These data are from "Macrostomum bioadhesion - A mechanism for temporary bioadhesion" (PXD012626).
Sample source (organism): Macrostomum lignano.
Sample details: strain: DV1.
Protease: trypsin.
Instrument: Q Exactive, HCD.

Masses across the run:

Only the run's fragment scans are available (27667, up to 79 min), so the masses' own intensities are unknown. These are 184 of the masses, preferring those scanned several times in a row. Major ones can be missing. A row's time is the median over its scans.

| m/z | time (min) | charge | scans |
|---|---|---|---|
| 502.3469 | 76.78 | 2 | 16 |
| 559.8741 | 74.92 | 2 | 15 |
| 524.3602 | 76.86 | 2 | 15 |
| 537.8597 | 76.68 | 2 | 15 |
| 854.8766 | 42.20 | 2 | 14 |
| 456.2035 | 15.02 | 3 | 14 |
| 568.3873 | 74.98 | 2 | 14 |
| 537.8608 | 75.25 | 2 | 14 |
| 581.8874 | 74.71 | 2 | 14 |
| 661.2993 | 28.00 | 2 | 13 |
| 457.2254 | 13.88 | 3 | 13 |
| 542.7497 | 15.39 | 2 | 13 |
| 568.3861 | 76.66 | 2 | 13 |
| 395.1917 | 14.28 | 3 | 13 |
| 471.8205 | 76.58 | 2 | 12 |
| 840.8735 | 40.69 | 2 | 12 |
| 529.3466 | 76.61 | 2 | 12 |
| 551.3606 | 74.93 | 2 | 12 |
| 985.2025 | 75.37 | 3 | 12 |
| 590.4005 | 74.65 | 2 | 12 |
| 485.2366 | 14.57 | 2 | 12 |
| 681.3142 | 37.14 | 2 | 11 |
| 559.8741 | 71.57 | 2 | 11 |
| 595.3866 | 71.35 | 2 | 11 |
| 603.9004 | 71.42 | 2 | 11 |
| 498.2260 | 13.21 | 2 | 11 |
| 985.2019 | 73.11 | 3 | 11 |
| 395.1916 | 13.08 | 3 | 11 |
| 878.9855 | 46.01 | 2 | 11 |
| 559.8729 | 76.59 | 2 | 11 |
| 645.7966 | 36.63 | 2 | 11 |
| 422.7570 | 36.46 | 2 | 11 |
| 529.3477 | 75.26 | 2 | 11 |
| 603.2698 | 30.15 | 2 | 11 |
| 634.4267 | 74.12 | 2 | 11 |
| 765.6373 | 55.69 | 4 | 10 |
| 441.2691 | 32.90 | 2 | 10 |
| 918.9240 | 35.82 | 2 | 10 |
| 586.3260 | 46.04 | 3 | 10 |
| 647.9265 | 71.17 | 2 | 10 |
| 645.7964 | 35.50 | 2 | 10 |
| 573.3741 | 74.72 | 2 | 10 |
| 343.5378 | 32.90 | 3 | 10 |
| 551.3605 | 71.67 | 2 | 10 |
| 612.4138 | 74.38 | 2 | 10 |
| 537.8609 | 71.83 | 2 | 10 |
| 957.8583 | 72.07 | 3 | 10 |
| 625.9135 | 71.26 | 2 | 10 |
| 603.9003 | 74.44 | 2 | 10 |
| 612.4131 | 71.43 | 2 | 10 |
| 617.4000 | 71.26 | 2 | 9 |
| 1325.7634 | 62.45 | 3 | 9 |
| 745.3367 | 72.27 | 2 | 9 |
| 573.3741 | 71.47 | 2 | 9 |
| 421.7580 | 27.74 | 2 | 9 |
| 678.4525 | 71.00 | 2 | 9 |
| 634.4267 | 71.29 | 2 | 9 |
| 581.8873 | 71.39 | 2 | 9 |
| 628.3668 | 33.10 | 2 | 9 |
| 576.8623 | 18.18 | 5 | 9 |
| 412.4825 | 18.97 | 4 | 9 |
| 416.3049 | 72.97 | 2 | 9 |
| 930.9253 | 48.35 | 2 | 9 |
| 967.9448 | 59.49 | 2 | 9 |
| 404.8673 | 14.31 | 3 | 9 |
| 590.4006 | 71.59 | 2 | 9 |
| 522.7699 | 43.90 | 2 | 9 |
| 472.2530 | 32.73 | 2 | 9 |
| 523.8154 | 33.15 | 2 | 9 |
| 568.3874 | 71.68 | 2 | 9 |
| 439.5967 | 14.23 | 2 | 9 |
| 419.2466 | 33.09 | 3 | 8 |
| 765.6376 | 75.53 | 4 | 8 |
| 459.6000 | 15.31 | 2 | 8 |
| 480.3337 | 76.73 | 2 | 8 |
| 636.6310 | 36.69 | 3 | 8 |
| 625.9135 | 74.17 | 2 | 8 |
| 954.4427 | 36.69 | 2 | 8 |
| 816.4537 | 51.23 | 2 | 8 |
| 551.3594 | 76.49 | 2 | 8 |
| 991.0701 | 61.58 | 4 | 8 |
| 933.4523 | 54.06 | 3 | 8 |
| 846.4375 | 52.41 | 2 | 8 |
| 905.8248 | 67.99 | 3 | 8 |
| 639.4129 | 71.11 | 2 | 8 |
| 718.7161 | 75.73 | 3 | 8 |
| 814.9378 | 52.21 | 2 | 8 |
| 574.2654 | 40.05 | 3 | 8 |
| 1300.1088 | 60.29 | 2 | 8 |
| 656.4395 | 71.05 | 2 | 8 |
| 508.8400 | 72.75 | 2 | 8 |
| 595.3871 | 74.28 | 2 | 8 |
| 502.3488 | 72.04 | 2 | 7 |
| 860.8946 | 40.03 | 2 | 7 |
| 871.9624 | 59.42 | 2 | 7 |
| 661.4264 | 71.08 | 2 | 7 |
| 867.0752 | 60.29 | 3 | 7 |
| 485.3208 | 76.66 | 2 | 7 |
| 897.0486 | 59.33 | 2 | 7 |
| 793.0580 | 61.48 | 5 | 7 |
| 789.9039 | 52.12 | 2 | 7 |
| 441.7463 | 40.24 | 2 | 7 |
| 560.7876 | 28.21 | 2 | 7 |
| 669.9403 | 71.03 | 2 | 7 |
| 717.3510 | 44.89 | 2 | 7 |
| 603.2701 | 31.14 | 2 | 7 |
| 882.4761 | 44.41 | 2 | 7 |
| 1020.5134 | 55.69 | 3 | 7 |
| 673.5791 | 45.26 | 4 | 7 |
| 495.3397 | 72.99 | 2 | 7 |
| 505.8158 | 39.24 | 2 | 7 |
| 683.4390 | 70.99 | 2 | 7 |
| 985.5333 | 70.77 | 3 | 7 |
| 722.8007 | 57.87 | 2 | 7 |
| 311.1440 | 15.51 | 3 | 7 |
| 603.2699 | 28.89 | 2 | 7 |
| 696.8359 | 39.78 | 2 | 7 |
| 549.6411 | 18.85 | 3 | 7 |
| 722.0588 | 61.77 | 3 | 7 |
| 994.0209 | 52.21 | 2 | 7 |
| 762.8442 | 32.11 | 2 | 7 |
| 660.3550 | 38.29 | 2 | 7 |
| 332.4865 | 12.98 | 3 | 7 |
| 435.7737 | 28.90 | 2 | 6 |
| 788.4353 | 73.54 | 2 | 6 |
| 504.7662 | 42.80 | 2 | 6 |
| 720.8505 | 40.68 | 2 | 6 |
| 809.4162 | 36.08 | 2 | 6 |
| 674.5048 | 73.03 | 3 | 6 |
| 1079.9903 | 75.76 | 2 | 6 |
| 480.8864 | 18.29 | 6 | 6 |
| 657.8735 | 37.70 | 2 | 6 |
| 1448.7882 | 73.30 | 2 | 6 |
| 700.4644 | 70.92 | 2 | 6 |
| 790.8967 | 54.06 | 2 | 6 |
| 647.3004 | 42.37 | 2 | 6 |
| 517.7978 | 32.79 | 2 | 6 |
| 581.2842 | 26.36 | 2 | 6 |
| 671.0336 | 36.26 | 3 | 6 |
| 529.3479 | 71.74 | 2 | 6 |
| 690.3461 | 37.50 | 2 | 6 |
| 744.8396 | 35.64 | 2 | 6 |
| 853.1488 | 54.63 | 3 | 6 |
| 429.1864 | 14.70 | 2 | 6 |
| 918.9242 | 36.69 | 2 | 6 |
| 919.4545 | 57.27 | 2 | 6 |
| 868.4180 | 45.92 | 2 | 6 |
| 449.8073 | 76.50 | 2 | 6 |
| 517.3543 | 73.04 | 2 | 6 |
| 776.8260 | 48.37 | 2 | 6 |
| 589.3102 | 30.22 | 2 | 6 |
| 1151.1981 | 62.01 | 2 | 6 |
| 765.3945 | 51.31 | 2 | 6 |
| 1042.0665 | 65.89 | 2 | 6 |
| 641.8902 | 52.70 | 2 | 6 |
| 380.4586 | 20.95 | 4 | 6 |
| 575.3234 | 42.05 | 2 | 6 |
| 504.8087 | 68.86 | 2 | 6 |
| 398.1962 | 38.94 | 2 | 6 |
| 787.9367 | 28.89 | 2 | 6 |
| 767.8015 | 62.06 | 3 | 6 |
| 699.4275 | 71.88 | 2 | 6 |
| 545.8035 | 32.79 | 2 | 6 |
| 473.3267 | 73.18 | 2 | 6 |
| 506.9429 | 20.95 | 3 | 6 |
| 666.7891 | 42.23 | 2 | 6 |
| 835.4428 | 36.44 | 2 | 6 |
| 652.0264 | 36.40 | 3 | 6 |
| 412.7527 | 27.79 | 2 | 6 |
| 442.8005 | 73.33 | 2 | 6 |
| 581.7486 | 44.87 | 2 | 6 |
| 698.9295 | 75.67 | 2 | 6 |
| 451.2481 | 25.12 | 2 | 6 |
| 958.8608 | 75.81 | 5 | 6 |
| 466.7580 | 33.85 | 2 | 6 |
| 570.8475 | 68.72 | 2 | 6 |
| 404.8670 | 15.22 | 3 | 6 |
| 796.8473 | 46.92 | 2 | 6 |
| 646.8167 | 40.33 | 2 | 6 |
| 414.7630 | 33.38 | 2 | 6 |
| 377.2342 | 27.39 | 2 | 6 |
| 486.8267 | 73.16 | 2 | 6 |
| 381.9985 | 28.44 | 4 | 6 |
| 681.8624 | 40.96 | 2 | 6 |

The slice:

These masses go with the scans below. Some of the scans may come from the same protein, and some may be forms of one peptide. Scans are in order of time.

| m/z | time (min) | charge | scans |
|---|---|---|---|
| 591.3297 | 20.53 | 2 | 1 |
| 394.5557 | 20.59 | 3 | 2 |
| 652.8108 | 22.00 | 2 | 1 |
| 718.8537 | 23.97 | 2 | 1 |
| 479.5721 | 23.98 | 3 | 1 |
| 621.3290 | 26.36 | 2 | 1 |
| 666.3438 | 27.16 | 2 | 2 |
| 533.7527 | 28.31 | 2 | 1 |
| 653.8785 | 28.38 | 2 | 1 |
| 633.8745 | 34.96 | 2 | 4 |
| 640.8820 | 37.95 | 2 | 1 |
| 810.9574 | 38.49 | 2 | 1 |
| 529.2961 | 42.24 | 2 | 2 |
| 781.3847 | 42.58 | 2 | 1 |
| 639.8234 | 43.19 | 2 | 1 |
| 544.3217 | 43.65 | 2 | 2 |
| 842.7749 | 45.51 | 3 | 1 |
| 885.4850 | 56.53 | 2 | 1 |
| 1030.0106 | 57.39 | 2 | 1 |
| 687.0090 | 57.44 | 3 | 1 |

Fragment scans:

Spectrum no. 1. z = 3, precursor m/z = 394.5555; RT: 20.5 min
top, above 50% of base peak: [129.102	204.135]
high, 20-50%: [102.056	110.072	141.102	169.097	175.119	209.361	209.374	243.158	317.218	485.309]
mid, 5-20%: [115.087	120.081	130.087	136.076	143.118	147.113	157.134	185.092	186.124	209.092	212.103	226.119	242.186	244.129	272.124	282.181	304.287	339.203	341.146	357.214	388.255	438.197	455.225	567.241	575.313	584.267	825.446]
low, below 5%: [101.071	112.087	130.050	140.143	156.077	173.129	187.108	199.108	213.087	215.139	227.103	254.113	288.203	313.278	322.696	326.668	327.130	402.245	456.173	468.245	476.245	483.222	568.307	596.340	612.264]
Peak labels:
y1	147.11
y2	204.14
y3	317.22
y4	388.26
y5	485.31
y5++	243.16
y8	825.45
b2	242.19
b3	357.21
b5	568.31
y1-H2O	129.10
y1-NH3	130.09
y2-H2O	186.12
y2-NH3	187.11
y6-H2O	596.34
b3-H2O	339.20
internal PAI	282.18
internal DPN	327.13
internal PNE	341.15
internal PNEP	438.20
internal KDPN	455.23
internal DPNE	456.17
imm(E)	102.06
Proposed peptide: IKDPNEPAIGK
Confidence in the match: almost certain, 99%

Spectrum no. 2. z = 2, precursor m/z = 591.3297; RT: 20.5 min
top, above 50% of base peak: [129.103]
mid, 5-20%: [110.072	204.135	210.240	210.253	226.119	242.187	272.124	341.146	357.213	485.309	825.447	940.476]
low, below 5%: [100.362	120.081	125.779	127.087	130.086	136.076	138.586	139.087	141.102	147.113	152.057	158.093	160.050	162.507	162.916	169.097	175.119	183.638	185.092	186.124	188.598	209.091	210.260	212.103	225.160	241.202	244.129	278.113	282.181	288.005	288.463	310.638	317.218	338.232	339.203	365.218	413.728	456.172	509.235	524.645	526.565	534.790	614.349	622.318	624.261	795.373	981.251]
The same neutral mass as scan 1, at another charge and at about the same time. Recurring here: that scan's b2, b3, y1, y2, y3, y5 and y8.
Peak labels:
y1	147.11
y2	204.14
y3	317.22
y5	485.31
y6	614.35
y8	825.45
y9	940.48
y10++	534.79
b2	242.19
b3	357.21
y1-H2O	129.10
y1-NH3	130.09
y2-H2O	186.12
b2-NH3	225.16
b3-H2O	339.20
internal PAI	282.18
internal PNE	341.15
internal DPNE	456.17
internal PNEPA	509.24
internal PNEPAI	622.32
Proposed peptide: IKDPNEPAIGK
Confidence in the match: almost certain, 99%

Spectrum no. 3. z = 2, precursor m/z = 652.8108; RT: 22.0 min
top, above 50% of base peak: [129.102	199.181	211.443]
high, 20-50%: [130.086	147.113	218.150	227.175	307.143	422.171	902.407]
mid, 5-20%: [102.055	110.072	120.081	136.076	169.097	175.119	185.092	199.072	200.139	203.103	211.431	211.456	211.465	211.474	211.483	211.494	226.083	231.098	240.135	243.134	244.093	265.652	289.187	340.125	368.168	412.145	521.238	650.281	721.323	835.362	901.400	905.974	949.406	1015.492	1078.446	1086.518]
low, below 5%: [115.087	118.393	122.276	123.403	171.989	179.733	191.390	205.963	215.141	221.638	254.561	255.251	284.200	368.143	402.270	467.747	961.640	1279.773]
Peak labels:
y1	147.11
y2	307.14
y3	422.17
y4	521.24
y5	650.28
y6	721.32
y7	835.36
y8	949.41
y9	1078.45
b2	227.18
y1-H2O	129.10
y1-NH3	130.09
a2	199.18
imm(E)	102.06
Proposed peptide: LIENNAEVDC[Carbamidomethyl]K
Confidence in the match: almost certain, 99%

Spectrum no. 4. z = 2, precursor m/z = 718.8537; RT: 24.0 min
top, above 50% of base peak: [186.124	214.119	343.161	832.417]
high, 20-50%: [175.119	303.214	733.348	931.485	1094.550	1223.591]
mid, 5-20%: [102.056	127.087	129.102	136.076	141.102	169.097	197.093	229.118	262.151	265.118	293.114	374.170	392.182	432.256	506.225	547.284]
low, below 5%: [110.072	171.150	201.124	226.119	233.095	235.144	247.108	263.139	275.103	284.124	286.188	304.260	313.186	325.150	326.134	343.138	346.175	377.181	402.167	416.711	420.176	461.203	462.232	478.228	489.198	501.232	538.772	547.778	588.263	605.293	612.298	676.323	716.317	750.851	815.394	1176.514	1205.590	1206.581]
Peak labels:
y1	175.12
y2	303.21
y3	432.26
y4	547.28
y5	676.32
y6	733.35
y7	832.42
y7++	416.71
y8	931.49
y9	1094.55
y9++	547.78
y10	1223.59
y10++	612.30
b2	214.12
b3	343.16
b4	506.23
b5	605.29
y2-NH3	286.19
y6-NH3	716.32
y7-NH3	815.39
y9-H2O++	538.77
y10-H2O	1205.59
b2-NH3	197.09
b3-H2O	325.15
b3-NH3	326.13
b4-NH3	489.20
b5-NH3	588.26
a2	186.12
a4	478.23
internal VE-CO	201.12
internal VE	229.12
internal YV-CO	235.14
internal YV	263.14
internal EY-CO	265.12
internal EY-H2O	275.10
internal EY	293.11
internal VEY-H2O	374.17
internal VEY	392.18
imm(E)	102.06
imm(Y)	136.08
Proposed peptide: NVEYVVGEDEKR
Confidence in the match: almost certain, 99%

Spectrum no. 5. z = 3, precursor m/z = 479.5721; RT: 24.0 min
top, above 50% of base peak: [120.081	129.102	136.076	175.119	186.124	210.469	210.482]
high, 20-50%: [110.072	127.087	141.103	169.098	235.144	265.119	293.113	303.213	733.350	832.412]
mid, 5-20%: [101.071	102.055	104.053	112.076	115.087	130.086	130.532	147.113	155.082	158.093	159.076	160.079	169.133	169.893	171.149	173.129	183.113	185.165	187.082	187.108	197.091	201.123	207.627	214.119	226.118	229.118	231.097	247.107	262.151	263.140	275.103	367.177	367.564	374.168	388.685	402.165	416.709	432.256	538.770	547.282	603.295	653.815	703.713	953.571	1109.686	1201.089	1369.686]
The same neutral mass as scan 4, at another charge and at about the same time. Recurring here: that scan's b2, y1, y2, y3, y4, y6, y7 and y7++.
Peak labels:
y1	175.12
y2	303.21
y3	432.26
y4	547.28
y6	733.35
y6++	367.18
y7	832.41
y7++	416.71
b2	214.12
y1-NH3	158.09
y3-H2O++	207.63
y9-H2O++	538.77
y10-H2O++	603.30
b2-NH3	197.09
a2	186.12
imm(E)	102.06
imm(Y)	136.08
Proposed peptide: NVEYVVGEDEKR
Confidence in the match: almost certain, 99%

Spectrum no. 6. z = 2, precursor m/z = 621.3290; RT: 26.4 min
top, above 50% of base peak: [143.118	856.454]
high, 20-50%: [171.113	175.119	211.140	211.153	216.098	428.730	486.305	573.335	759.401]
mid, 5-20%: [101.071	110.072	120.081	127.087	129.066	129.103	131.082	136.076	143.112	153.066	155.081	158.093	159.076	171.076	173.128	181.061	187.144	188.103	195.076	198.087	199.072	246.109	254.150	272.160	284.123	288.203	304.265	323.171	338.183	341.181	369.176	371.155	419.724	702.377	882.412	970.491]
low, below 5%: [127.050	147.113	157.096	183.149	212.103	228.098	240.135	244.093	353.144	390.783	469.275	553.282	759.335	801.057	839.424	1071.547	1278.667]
Peak labels:
y1	175.12
y2	288.20
y4	486.31
y5	573.34
y6	702.38
y7	759.40
y8	856.45
y8++	428.73
y9	970.49
y10	1071.55
b2	171.11
b3	272.16
y1-NH3	158.09
y4-NH3	469.28
y8-NH3	839.42
y8-H2O++	419.72
b3-H2O	254.15
b4-NH3	369.18
a2	143.12
internal PG-CO	127.09
internal PG	155.08
internal TN-CO	188.10
internal TN-H2O	198.09
internal NP	212.10
internal TN	216.10
internal PGE	284.12
internal PGES	371.16
Proposed peptide: GITNPGESPTLR
Confidence in the match: almost certain, 99%

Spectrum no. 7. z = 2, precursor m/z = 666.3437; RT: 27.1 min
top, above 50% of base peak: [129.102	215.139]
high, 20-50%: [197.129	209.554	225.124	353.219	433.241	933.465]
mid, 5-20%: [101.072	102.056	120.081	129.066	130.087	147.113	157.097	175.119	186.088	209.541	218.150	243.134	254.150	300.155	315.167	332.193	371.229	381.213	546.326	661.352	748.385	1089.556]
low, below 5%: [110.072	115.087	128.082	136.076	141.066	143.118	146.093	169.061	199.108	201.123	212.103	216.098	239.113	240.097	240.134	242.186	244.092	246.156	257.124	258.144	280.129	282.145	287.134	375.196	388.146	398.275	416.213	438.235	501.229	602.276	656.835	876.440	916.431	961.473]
Peak labels:
y1	147.11
y2	218.15
y3	332.19
y4	433.24
y5	546.33
y6	661.35
y7	748.39
y8	876.44
y9	933.47
y11	1089.56
b2	243.13
b3	300.16
y1-H2O	129.10
y1-NH3	130.09
y2-NH3	201.12
y3-NH3	315.17
y4-NH3	416.21
y9-NH3	916.43
b2-H2O	225.12
b3-H2O	282.15
b4-H2O	381.21
b5-H2O	438.24
a1	102.06
a2	215.14
internal GV	157.10
internal GQ	186.09
internal QS	216.10
internal TNA	287.13
internal GQSD	388.15
imm(Q)	101.07
Proposed peptide: ELGVGQSDITNAK
Confidence in the match: almost certain, 99%

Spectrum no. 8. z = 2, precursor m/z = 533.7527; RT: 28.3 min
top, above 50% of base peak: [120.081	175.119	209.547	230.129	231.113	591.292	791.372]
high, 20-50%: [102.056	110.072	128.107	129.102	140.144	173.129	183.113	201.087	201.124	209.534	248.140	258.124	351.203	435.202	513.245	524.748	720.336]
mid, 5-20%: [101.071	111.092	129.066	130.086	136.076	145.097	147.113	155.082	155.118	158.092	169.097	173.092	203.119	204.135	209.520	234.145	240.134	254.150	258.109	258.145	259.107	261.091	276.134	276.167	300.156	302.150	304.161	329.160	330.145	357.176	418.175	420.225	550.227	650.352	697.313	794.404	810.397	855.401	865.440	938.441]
Peak labels:
y1	175.12
y2	304.16
y3	435.20
y5	591.29
y6	720.34
y7	791.37
y8	938.44
b2	276.13
y1-NH3	158.09
y3-NH3	418.18
b2-H2O	258.12
b2-NH3	259.11
b3-H2O	329.16
b3-NH3	330.15
a1	101.07
a2	248.14
precursor-H2O++	524.75
internal AEG	258.11
internal AEGV	357.18
imm(E)	102.06
imm(F)	120.08
Proposed peptide: QFAEGVMER
Confidence in the match: almost certain, 99%

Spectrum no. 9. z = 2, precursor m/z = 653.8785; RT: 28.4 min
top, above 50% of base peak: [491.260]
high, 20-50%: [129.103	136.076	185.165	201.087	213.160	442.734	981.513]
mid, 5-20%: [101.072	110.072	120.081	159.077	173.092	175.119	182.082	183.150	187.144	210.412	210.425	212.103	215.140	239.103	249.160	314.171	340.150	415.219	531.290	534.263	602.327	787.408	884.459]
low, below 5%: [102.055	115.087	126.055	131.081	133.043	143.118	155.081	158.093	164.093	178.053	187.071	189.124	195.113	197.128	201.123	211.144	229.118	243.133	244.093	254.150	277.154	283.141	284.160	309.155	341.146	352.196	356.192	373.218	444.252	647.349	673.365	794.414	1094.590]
Peak labels:
y1	175.12
y3	373.22
y4	444.25
y5	531.29
y6	602.33
y7	673.37
y8	787.41
y9	884.46
y9++	442.73
y10	981.51
y10++	491.26
y11	1094.59
b2	213.16
y1-NH3	158.09
y3-NH3	356.19
a2	185.17
internal AS-CO	131.08
internal AS	159.08
internal IP-CO	183.15
internal PP	195.11
internal IP	211.14
internal PN	212.10
internal PNA	283.14
internal PPN	309.16
Proposed peptide: IVIPPNAASAPTR
Confidence in the match: almost certain, 99%

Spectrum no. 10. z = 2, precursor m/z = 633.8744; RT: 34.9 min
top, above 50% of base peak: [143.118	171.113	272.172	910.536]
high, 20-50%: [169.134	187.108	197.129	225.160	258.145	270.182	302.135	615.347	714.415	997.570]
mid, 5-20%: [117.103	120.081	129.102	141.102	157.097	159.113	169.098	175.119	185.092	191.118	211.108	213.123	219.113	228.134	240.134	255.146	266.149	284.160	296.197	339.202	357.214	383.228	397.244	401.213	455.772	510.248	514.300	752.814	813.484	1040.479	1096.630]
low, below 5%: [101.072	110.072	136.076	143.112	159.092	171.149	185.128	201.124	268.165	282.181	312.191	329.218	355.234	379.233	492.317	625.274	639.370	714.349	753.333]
Peak labels:
y1	175.12
y2	272.17
y3	401.21
y4	514.30
y5	615.35
y6	714.42
y7	813.48
y8	910.54
y8++	455.77
y9	997.57
y10	1096.63
b2	171.11
b3	270.18
b4	357.21
y2-NH3	255.15
b4-H2O	339.20
a2	143.12
a4	329.22
internal SP-CO	157.10
internal VS-CO	159.11
internal VS-H2O	169.10
internal PV-CO	169.13
internal SP	185.09
internal VS	187.11
internal PV	197.13
internal VT	201.12
internal AVS-H2O	240.13
internal AVS	258.15
internal VSP-H2O	266.15
internal VSP	284.16
internal PVV	296.20
internal VSPV	383.23
internal PVVT	397.24
internal PVVTIE	639.37
Proposed peptide: VAVSPVVTIEPR
Confidence in the match: almost certain, 99%

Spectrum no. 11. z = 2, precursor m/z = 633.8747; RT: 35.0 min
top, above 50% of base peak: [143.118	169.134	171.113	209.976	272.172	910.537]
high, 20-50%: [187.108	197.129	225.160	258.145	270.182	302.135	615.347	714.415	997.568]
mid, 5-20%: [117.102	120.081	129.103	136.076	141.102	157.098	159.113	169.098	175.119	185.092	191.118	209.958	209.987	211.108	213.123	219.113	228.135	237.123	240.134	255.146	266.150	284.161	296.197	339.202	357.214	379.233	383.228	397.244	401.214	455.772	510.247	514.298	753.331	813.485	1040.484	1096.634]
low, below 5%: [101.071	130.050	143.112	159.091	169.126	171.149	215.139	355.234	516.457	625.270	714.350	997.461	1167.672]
Same precursor as scan 10 and at about the same time. Recurring here: scan 10's y4, y5, y6, y7, y8, y8++, y9 and y10.
Peak labels:
y1	175.12
y2	272.17
y3	401.21
y4	514.30
y5	615.35
y6	714.42
y7	813.49
y8	910.54
y8++	455.77
y9	997.57
y10	1096.63
y11	1167.67
b2	171.11
b3	270.18
b4	357.21
y2-NH3	255.15
b4-H2O	339.20
a2	143.12
internal SP-CO	157.10
internal VS-CO	159.11
internal VS-H2O	169.10
internal PV-CO	169.13
internal SP	185.09
internal VS	187.11
internal PV	197.13
internal TI	215.14
internal AVS-H2O	240.13
internal AVS	258.15
internal VSP-H2O	266.15
internal VSP	284.16
internal PVV	296.20
internal VSPV	383.23
internal PVVT	397.24
Proposed peptide: VAVSPVVTIEPR
Confidence in the match: almost certain, 99%

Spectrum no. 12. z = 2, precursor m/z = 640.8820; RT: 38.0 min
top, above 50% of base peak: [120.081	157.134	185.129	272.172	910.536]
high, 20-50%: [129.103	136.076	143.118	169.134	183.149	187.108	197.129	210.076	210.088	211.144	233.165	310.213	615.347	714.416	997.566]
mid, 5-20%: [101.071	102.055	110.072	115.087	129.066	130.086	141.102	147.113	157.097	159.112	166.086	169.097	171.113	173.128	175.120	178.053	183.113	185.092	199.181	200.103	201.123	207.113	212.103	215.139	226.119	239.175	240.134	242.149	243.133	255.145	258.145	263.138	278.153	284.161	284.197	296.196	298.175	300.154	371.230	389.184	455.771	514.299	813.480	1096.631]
Peak labels:
y1	175.12
y2	272.17
y4	514.30
y5	615.35
y6	714.42
y7	813.48
y8	910.54
y8++	455.77
y9	997.57
y10	1096.63
b2	185.13
b3	284.20
b4	371.23
y2-NH3	255.15
a2	157.13
internal AVS-H2O	240.13
internal AVS	258.15
internal VSP	284.16
internal PVV	296.20
imm(E)	102.06
Proposed peptide: LAVSPVVTIEPR
Confidence in the match: almost certain, 99%

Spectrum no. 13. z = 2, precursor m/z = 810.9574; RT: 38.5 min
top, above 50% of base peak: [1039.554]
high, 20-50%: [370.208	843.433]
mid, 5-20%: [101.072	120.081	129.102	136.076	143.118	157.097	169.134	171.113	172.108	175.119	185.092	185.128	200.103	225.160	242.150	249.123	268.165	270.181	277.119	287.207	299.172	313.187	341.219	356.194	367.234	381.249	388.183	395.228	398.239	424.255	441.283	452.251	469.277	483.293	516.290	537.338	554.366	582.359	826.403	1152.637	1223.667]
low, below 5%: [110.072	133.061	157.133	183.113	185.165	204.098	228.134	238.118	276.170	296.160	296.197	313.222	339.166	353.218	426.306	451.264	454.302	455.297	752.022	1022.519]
Peak labels:
y1	175.12
y4	516.29
y7	843.43
y9	1039.55
y10	1152.64
y11	1223.67
b2	157.10
b3	270.18
b4	398.24
b5	469.28
b6	582.36
y7-NH3	826.40
y9-NH3	1022.52
b5-H2O	451.26
b5-NH3	452.25
a2	129.10
a5	441.28
a6	554.37
internal GIQ	299.17
internal IQA	313.19
internal GIQA	370.21
internal ALPV	381.25
internal PVPT	395.23
imm(Q)	101.07
Proposed peptide: VGIQALPVPTEQVNR
Confidence in the match: almost certain, 99%

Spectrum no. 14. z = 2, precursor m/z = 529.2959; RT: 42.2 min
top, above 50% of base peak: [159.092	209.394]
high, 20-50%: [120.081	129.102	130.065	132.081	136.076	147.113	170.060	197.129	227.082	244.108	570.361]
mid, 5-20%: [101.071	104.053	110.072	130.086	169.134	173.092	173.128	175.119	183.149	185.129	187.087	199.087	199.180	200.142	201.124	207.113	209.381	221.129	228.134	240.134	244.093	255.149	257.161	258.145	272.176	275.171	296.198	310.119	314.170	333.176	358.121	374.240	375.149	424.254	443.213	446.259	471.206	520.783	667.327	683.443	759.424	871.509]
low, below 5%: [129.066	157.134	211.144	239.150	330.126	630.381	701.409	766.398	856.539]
Peak labels:
y1	147.11
y2	275.17
y3	374.24
y5	570.36
y6	683.44
y8	871.51
b2	244.11
b3	375.15
y1-H2O	129.10
y1-NH3	130.09
y2-H2O	257.16
y2-NH3	258.15
precursor-NH3++	520.78
internal PVV	296.20
internal PVVQ	424.25
imm(Q)	101.07
imm(M)	104.05
imm(W)	159.09
Proposed peptide: WGMLPVVQK
Confidence in the match: almost certain, 99%

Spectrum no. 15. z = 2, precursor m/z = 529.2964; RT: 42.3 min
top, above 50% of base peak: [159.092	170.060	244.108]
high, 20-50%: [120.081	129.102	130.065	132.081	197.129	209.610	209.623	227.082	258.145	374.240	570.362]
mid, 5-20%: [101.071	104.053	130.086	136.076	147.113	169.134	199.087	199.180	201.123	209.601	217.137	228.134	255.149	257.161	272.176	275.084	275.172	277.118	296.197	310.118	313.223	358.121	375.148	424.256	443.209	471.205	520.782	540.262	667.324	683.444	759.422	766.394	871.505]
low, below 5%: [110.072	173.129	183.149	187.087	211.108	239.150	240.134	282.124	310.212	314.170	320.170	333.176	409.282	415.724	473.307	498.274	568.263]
The same precursor as scan 14 and at about the same time. The peaks in common include scan 14's b2, b3, y1, y2, y3, y5, y6 and y8.
Peak labels:
y1	147.11
y2	275.17
y3	374.24
y4	473.31
y5	570.36
y6	683.44
y8	871.51
b2	244.11
b3	375.15
y1-H2O	129.10
y1-NH3	130.09
y2-H2O	257.16
y2-NH3	258.15
precursor-NH3++	520.78
internal PVV	296.20
internal LPV	310.21
internal LPVV	409.28
internal PVVQ	424.26
imm(Q)	101.07
imm(M)	104.05
imm(W)	159.09
Proposed peptide: WGMLPVVQK
Confidence in the match: almost certain, 99%

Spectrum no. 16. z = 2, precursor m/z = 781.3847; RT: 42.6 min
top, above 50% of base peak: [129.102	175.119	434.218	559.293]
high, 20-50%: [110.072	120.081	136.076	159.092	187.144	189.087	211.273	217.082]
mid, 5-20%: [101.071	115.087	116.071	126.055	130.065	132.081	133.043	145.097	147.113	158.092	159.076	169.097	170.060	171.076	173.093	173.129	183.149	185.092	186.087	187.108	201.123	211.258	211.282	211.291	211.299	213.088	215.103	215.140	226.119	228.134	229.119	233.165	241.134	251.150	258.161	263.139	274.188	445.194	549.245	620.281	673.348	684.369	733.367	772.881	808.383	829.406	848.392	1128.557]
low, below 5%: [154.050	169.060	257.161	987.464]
Peak labels:
y1	175.12
y2	274.19
y3	434.22
y4	549.25
y5	620.28
y6	733.37
y7	848.39
y9++	559.29
y11++	673.35
b2	217.08
b4	445.19
b7	829.41
b10	1128.56
y1-NH3	158.09
y2-NH3	257.16
y8-NH3	987.46
a2	189.09
internal LD-CO	201.12
internal LD	229.12
imm(C(cam))	133.04
Proposed peptide: SELDLRDLADC[Carbamidomethyl]VR
Confidence in the match: almost certain, 99%

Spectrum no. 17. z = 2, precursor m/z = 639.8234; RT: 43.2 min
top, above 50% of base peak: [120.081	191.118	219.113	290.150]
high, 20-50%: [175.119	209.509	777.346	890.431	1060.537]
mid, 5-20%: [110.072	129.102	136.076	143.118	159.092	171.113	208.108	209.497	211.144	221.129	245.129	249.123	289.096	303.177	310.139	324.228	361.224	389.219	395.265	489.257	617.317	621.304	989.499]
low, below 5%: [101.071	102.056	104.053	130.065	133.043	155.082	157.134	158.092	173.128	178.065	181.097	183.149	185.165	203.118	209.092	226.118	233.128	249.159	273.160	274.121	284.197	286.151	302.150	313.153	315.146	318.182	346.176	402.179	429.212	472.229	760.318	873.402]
Peak labels:
y1	175.12
y2	303.18
y3	489.26
y4	617.32
y5	777.35
y6	890.43
y7	989.50
y8	1060.54
b2	219.11
b3	290.15
b4	389.22
y1-NH3	158.09
y2-NH3	286.15
y3-NH3	472.23
y5-NH3	760.32
y6-NH3	873.40
a2	191.12
a4	361.22
internal AV-CO	143.12
internal AV	171.11
internal LC[Carbamidomethyl]	274.12
internal AVL	284.20
internal C[Carbamidomethyl]Q	289.10
internal QW	315.15
internal FAV	318.18
internal LC[Carbamidomethyl]Q	402.18
imm(Q)	101.07
imm(F)	120.08
imm(C(cam))	133.04
imm(W)	159.09
Proposed peptide: AFAVLC[Carbamidomethyl]QWQR
Confidence in the match: almost certain, 99%

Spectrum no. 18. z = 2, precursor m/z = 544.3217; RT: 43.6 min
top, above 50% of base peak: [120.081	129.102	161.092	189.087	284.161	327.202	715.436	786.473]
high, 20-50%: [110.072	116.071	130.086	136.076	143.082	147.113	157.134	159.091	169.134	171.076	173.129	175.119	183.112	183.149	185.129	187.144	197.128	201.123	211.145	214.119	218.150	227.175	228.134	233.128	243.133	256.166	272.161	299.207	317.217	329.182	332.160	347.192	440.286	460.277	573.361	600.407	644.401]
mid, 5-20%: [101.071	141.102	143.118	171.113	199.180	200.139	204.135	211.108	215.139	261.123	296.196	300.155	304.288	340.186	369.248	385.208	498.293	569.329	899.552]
Peak labels:
y1	147.11
y2	218.15
y3	347.19
y4	460.28
y5	573.36
y6	644.40
y7	715.44
y8	786.47
y9	899.55
b2	189.09
y1-H2O	129.10
y1-NH3	130.09
y2-H2O	200.14
y2-NH3	201.12
y3-H2O	329.18
b2-H2O	171.08
b3-H2O	284.16
a2	161.09
internal AAA	214.12
internal IAA	256.17
internal SIA	272.16
internal IAAA	327.20
internal AALL	369.25
Proposed peptide: TSIAAALLEAK
Confidence in the match: almost certain, 99%

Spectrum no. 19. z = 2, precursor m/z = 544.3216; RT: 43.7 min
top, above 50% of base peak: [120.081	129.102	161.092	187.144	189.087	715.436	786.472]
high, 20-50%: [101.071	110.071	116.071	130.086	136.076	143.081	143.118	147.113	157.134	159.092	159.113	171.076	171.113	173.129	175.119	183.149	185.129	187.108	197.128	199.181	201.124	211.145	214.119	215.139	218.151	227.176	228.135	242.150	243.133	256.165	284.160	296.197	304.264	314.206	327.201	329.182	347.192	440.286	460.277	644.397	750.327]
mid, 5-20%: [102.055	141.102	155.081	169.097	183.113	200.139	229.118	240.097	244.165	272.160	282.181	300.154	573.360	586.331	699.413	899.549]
The same precursor as scan 18 and at about the same time. Shared peaks include that scan's y2, y3, y4, y5, y6, y7, y8 and y9.
Peak labels:
y1	147.11
y2	218.15
y3	347.19
y4	460.28
y5	573.36
y6	644.40
y7	715.44
y8	786.47
y9	899.55
b2	189.09
y1-H2O	129.10
y1-NH3	130.09
y2-H2O	200.14
y2-NH3	201.12
y3-H2O	329.18
b2-H2O	171.08
b3-H2O	284.16
a2	161.09
internal AAA	214.12
internal IAA	256.17
internal SIA	272.16
internal IAAA	327.20
imm(E)	102.06
Proposed peptide: TSIAAALLEAK
Confidence in the match: almost certain, 99%

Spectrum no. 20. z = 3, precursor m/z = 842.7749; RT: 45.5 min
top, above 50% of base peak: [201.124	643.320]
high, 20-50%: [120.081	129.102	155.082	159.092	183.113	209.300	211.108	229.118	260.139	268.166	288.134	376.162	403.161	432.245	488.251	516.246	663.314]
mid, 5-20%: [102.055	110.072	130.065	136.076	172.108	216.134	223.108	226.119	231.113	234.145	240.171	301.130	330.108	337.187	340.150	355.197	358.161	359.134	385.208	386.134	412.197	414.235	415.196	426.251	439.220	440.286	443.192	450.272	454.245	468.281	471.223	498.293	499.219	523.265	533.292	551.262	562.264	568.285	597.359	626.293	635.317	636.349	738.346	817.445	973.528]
Peak labels:
y2	234.15
y4	432.25
y5	533.29
y8	817.45
y10	973.53
b2	229.12
b3	358.16
y1-H2O	129.10
y2-H2O	216.13
y4-H2O	414.24
b2-H2O	211.11
b3-H2O	340.15
b4-H2O	439.22
a1	102.06
a2	201.12
internal PQW	412.20
Proposed peptide: EVEVLDSKPQWIEGVGNLTPTSK
Confidence in the match: highly likely, 90%

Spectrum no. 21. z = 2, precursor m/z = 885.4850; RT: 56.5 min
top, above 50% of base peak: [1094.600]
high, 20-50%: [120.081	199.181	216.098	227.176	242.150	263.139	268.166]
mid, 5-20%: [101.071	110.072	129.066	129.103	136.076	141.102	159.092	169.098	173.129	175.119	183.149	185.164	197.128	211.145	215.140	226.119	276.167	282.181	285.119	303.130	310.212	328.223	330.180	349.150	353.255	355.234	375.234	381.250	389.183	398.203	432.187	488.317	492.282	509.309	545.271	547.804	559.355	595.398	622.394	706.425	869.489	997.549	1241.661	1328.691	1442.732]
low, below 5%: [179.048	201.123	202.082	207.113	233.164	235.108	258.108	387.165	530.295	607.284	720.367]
Peak labels:
y1	175.12
y2	276.17
y3	375.23
y4	488.32
y5	559.36
y6	706.43
y7	869.49
y8	997.55
y9	1094.60
y9++	547.80
y10	1241.66
y11	1328.69
y12	1442.73
b2	227.18
b3	328.22
b3-H2O	310.21
a2	199.18
internal VT-CO	173.13
internal LT-H2O	197.13
internal VT	201.12
internal NS	202.08
internal SF-CO	207.11
internal LT	215.14
internal TN	216.10
internal PQ	226.12
internal SF	235.11
internal TNS-H2O	285.12
internal TNS	303.13
internal NSF	349.15
internal PQY	389.18
internal PQYFA	607.28
internal PQYFAL	720.37
imm(Q)	101.07
imm(F)	120.08
imm(Y)	136.08
Proposed peptide: ILTNSFPQYFALVTR
Confidence in the match: almost certain, 99%

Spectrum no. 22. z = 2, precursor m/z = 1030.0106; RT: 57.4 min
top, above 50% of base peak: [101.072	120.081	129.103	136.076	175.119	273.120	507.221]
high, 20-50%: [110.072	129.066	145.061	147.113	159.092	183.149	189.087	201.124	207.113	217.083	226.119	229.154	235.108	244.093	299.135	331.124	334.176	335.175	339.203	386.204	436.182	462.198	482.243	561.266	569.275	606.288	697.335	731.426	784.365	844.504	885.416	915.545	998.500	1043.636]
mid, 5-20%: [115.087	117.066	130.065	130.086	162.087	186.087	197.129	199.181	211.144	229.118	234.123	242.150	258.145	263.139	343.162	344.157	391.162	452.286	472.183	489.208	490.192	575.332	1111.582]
Peak labels:
y1	147.11
y3	335.18
y4	482.24
y5	569.28
y7	697.34
y8	784.37
y9	885.42
y10	998.50
y11	1111.58
b2	145.06
b3	273.12
b4	436.18
b5	507.22
b6	606.29
y1-H2O	129.10
y1-NH3	130.09
b5-H2O	489.21
b5-NH3	490.19
a2	117.07
internal YAV	334.18
internal VDQ	343.16
imm(Q)	101.07
imm(F)	120.08
imm(Y)	136.08
Proposed peptide: SGQYAVVDQLLTSGASFGMK
Confidence in the match: almost certain, 99%

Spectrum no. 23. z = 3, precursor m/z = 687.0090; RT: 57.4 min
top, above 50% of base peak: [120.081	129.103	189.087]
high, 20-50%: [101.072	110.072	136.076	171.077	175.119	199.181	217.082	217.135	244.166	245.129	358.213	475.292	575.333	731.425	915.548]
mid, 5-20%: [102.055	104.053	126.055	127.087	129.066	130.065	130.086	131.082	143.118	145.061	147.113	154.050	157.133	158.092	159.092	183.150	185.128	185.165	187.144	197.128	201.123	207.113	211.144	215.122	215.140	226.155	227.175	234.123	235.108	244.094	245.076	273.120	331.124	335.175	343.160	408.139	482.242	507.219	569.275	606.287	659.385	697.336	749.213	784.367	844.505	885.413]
Same neutral mass as scan 22, in a different charge state and at about the same time. The peaks in common include that scan's b6, y1, y3, y4, y5, y7, y8 and y9.
Peak labels:
y1	147.11
y3	335.18
y4	482.24
y5	569.28
y7	697.34
y8	784.37
y9	885.41
b2	145.06
b3	273.12
b5	507.22
b6	606.29
y1-H2O	129.10
y1-NH3	130.09
internal VDQ	343.16
imm(Q)	101.07
imm(M)	104.05
imm(F)	120.08
imm(Y)	136.08
Proposed peptide: SGQYAVVDQLLTSGASFGMK
Confidence in the match: almost certain, 99%

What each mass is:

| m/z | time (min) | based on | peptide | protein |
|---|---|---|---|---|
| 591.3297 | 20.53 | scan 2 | IKDPNEPAIGK | ANK_REP_REGION domain-containing protein (A0A267H5D2) |
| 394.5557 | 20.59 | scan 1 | IKDPNEPAIGK | ANK_REP_REGION domain-containing protein (A0A267H5D2) |
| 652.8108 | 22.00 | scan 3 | LIENNAEVDC[Carbamidomethyl]K | ANK_REP_REGION domain-containing protein (A0A267H5D2) |
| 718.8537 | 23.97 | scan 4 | NVEYVVGEDEKR | ANK_REP_REGION domain-containing protein (A0A267H5D2) |
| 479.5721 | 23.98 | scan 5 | NVEYVVGEDEKR | ANK_REP_REGION domain-containing protein (A0A267H5D2) |
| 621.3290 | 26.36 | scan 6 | GITNPGESPTLR | ANK_REP_REGION domain-containing protein (A0A267H5D2) |
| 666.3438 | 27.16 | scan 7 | ELGVGQSDITNAK | ANK_REP_REGION domain-containing protein (A0A267H5D2) |
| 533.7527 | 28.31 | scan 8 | QFAEGVMER | ANK_REP_REGION domain-containing protein (A0A267H5D2) |
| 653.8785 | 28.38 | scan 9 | IVIPPNAASAPTR | ANK_REP_REGION domain-containing protein (A0A267H5D2) |
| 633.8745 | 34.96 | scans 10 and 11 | VAVSPVVTIEPR | ANK_REP_REGION domain-containing protein (A0A267H5D2) |
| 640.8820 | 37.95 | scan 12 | LAVSPVVTIEPR | a variant or close relative of ANK_REP_REGION domain-containing protein (A0A267H5D2) |
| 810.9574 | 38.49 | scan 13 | VGIQALPVPTEQVNR | ANK_REP_REGION domain-containing protein (A0A267H5D2) |
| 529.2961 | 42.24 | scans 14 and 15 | WGMLPVVQK | ANK_REP_REGION domain-containing protein (A0A267H5D2) |
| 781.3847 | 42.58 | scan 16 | SELDLRDLADC[Carbamidomethyl]VR | ANK_REP_REGION domain-containing protein (A0A267H5D2) |
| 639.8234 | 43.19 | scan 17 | AFAVLC[Carbamidomethyl]QWQR | ANK_REP_REGION domain-containing protein (A0A267H5D2) |
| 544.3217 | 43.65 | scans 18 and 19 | TSIAAALLEAK | ANK_REP_REGION domain-containing protein (A0A267H5D2) |
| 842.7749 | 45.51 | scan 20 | EVEVLDSKPQWIEGVGNLTPTSK | ANK_REP_REGION domain-containing protein (A0A267H5D2) |
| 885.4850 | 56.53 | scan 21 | ILTNSFPQYFALVTR | ANK_REP_REGION domain-containing protein (A0A267H5D2) |
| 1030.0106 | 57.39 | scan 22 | SGQYAVVDQLLTSGASFGMK | ANK_REP_REGION domain-containing protein (A0A267H5D2) |
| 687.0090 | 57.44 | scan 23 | SGQYAVVDQLLTSGASFGMK | ANK_REP_REGION domain-containing protein (A0A267H5D2) |

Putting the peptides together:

- Scans 1, 2, 3, 4, 5, 6, 7, 8, 9, 10, 11, 12, 13, 14, 15, 16, 17, 18, 19, 20, 21, 22 and 23: 17 peptides of ANK_REP_REGION domain-containing protein (BOX15_Mlig001678g5, A0A267H5D2) or of its close relatives.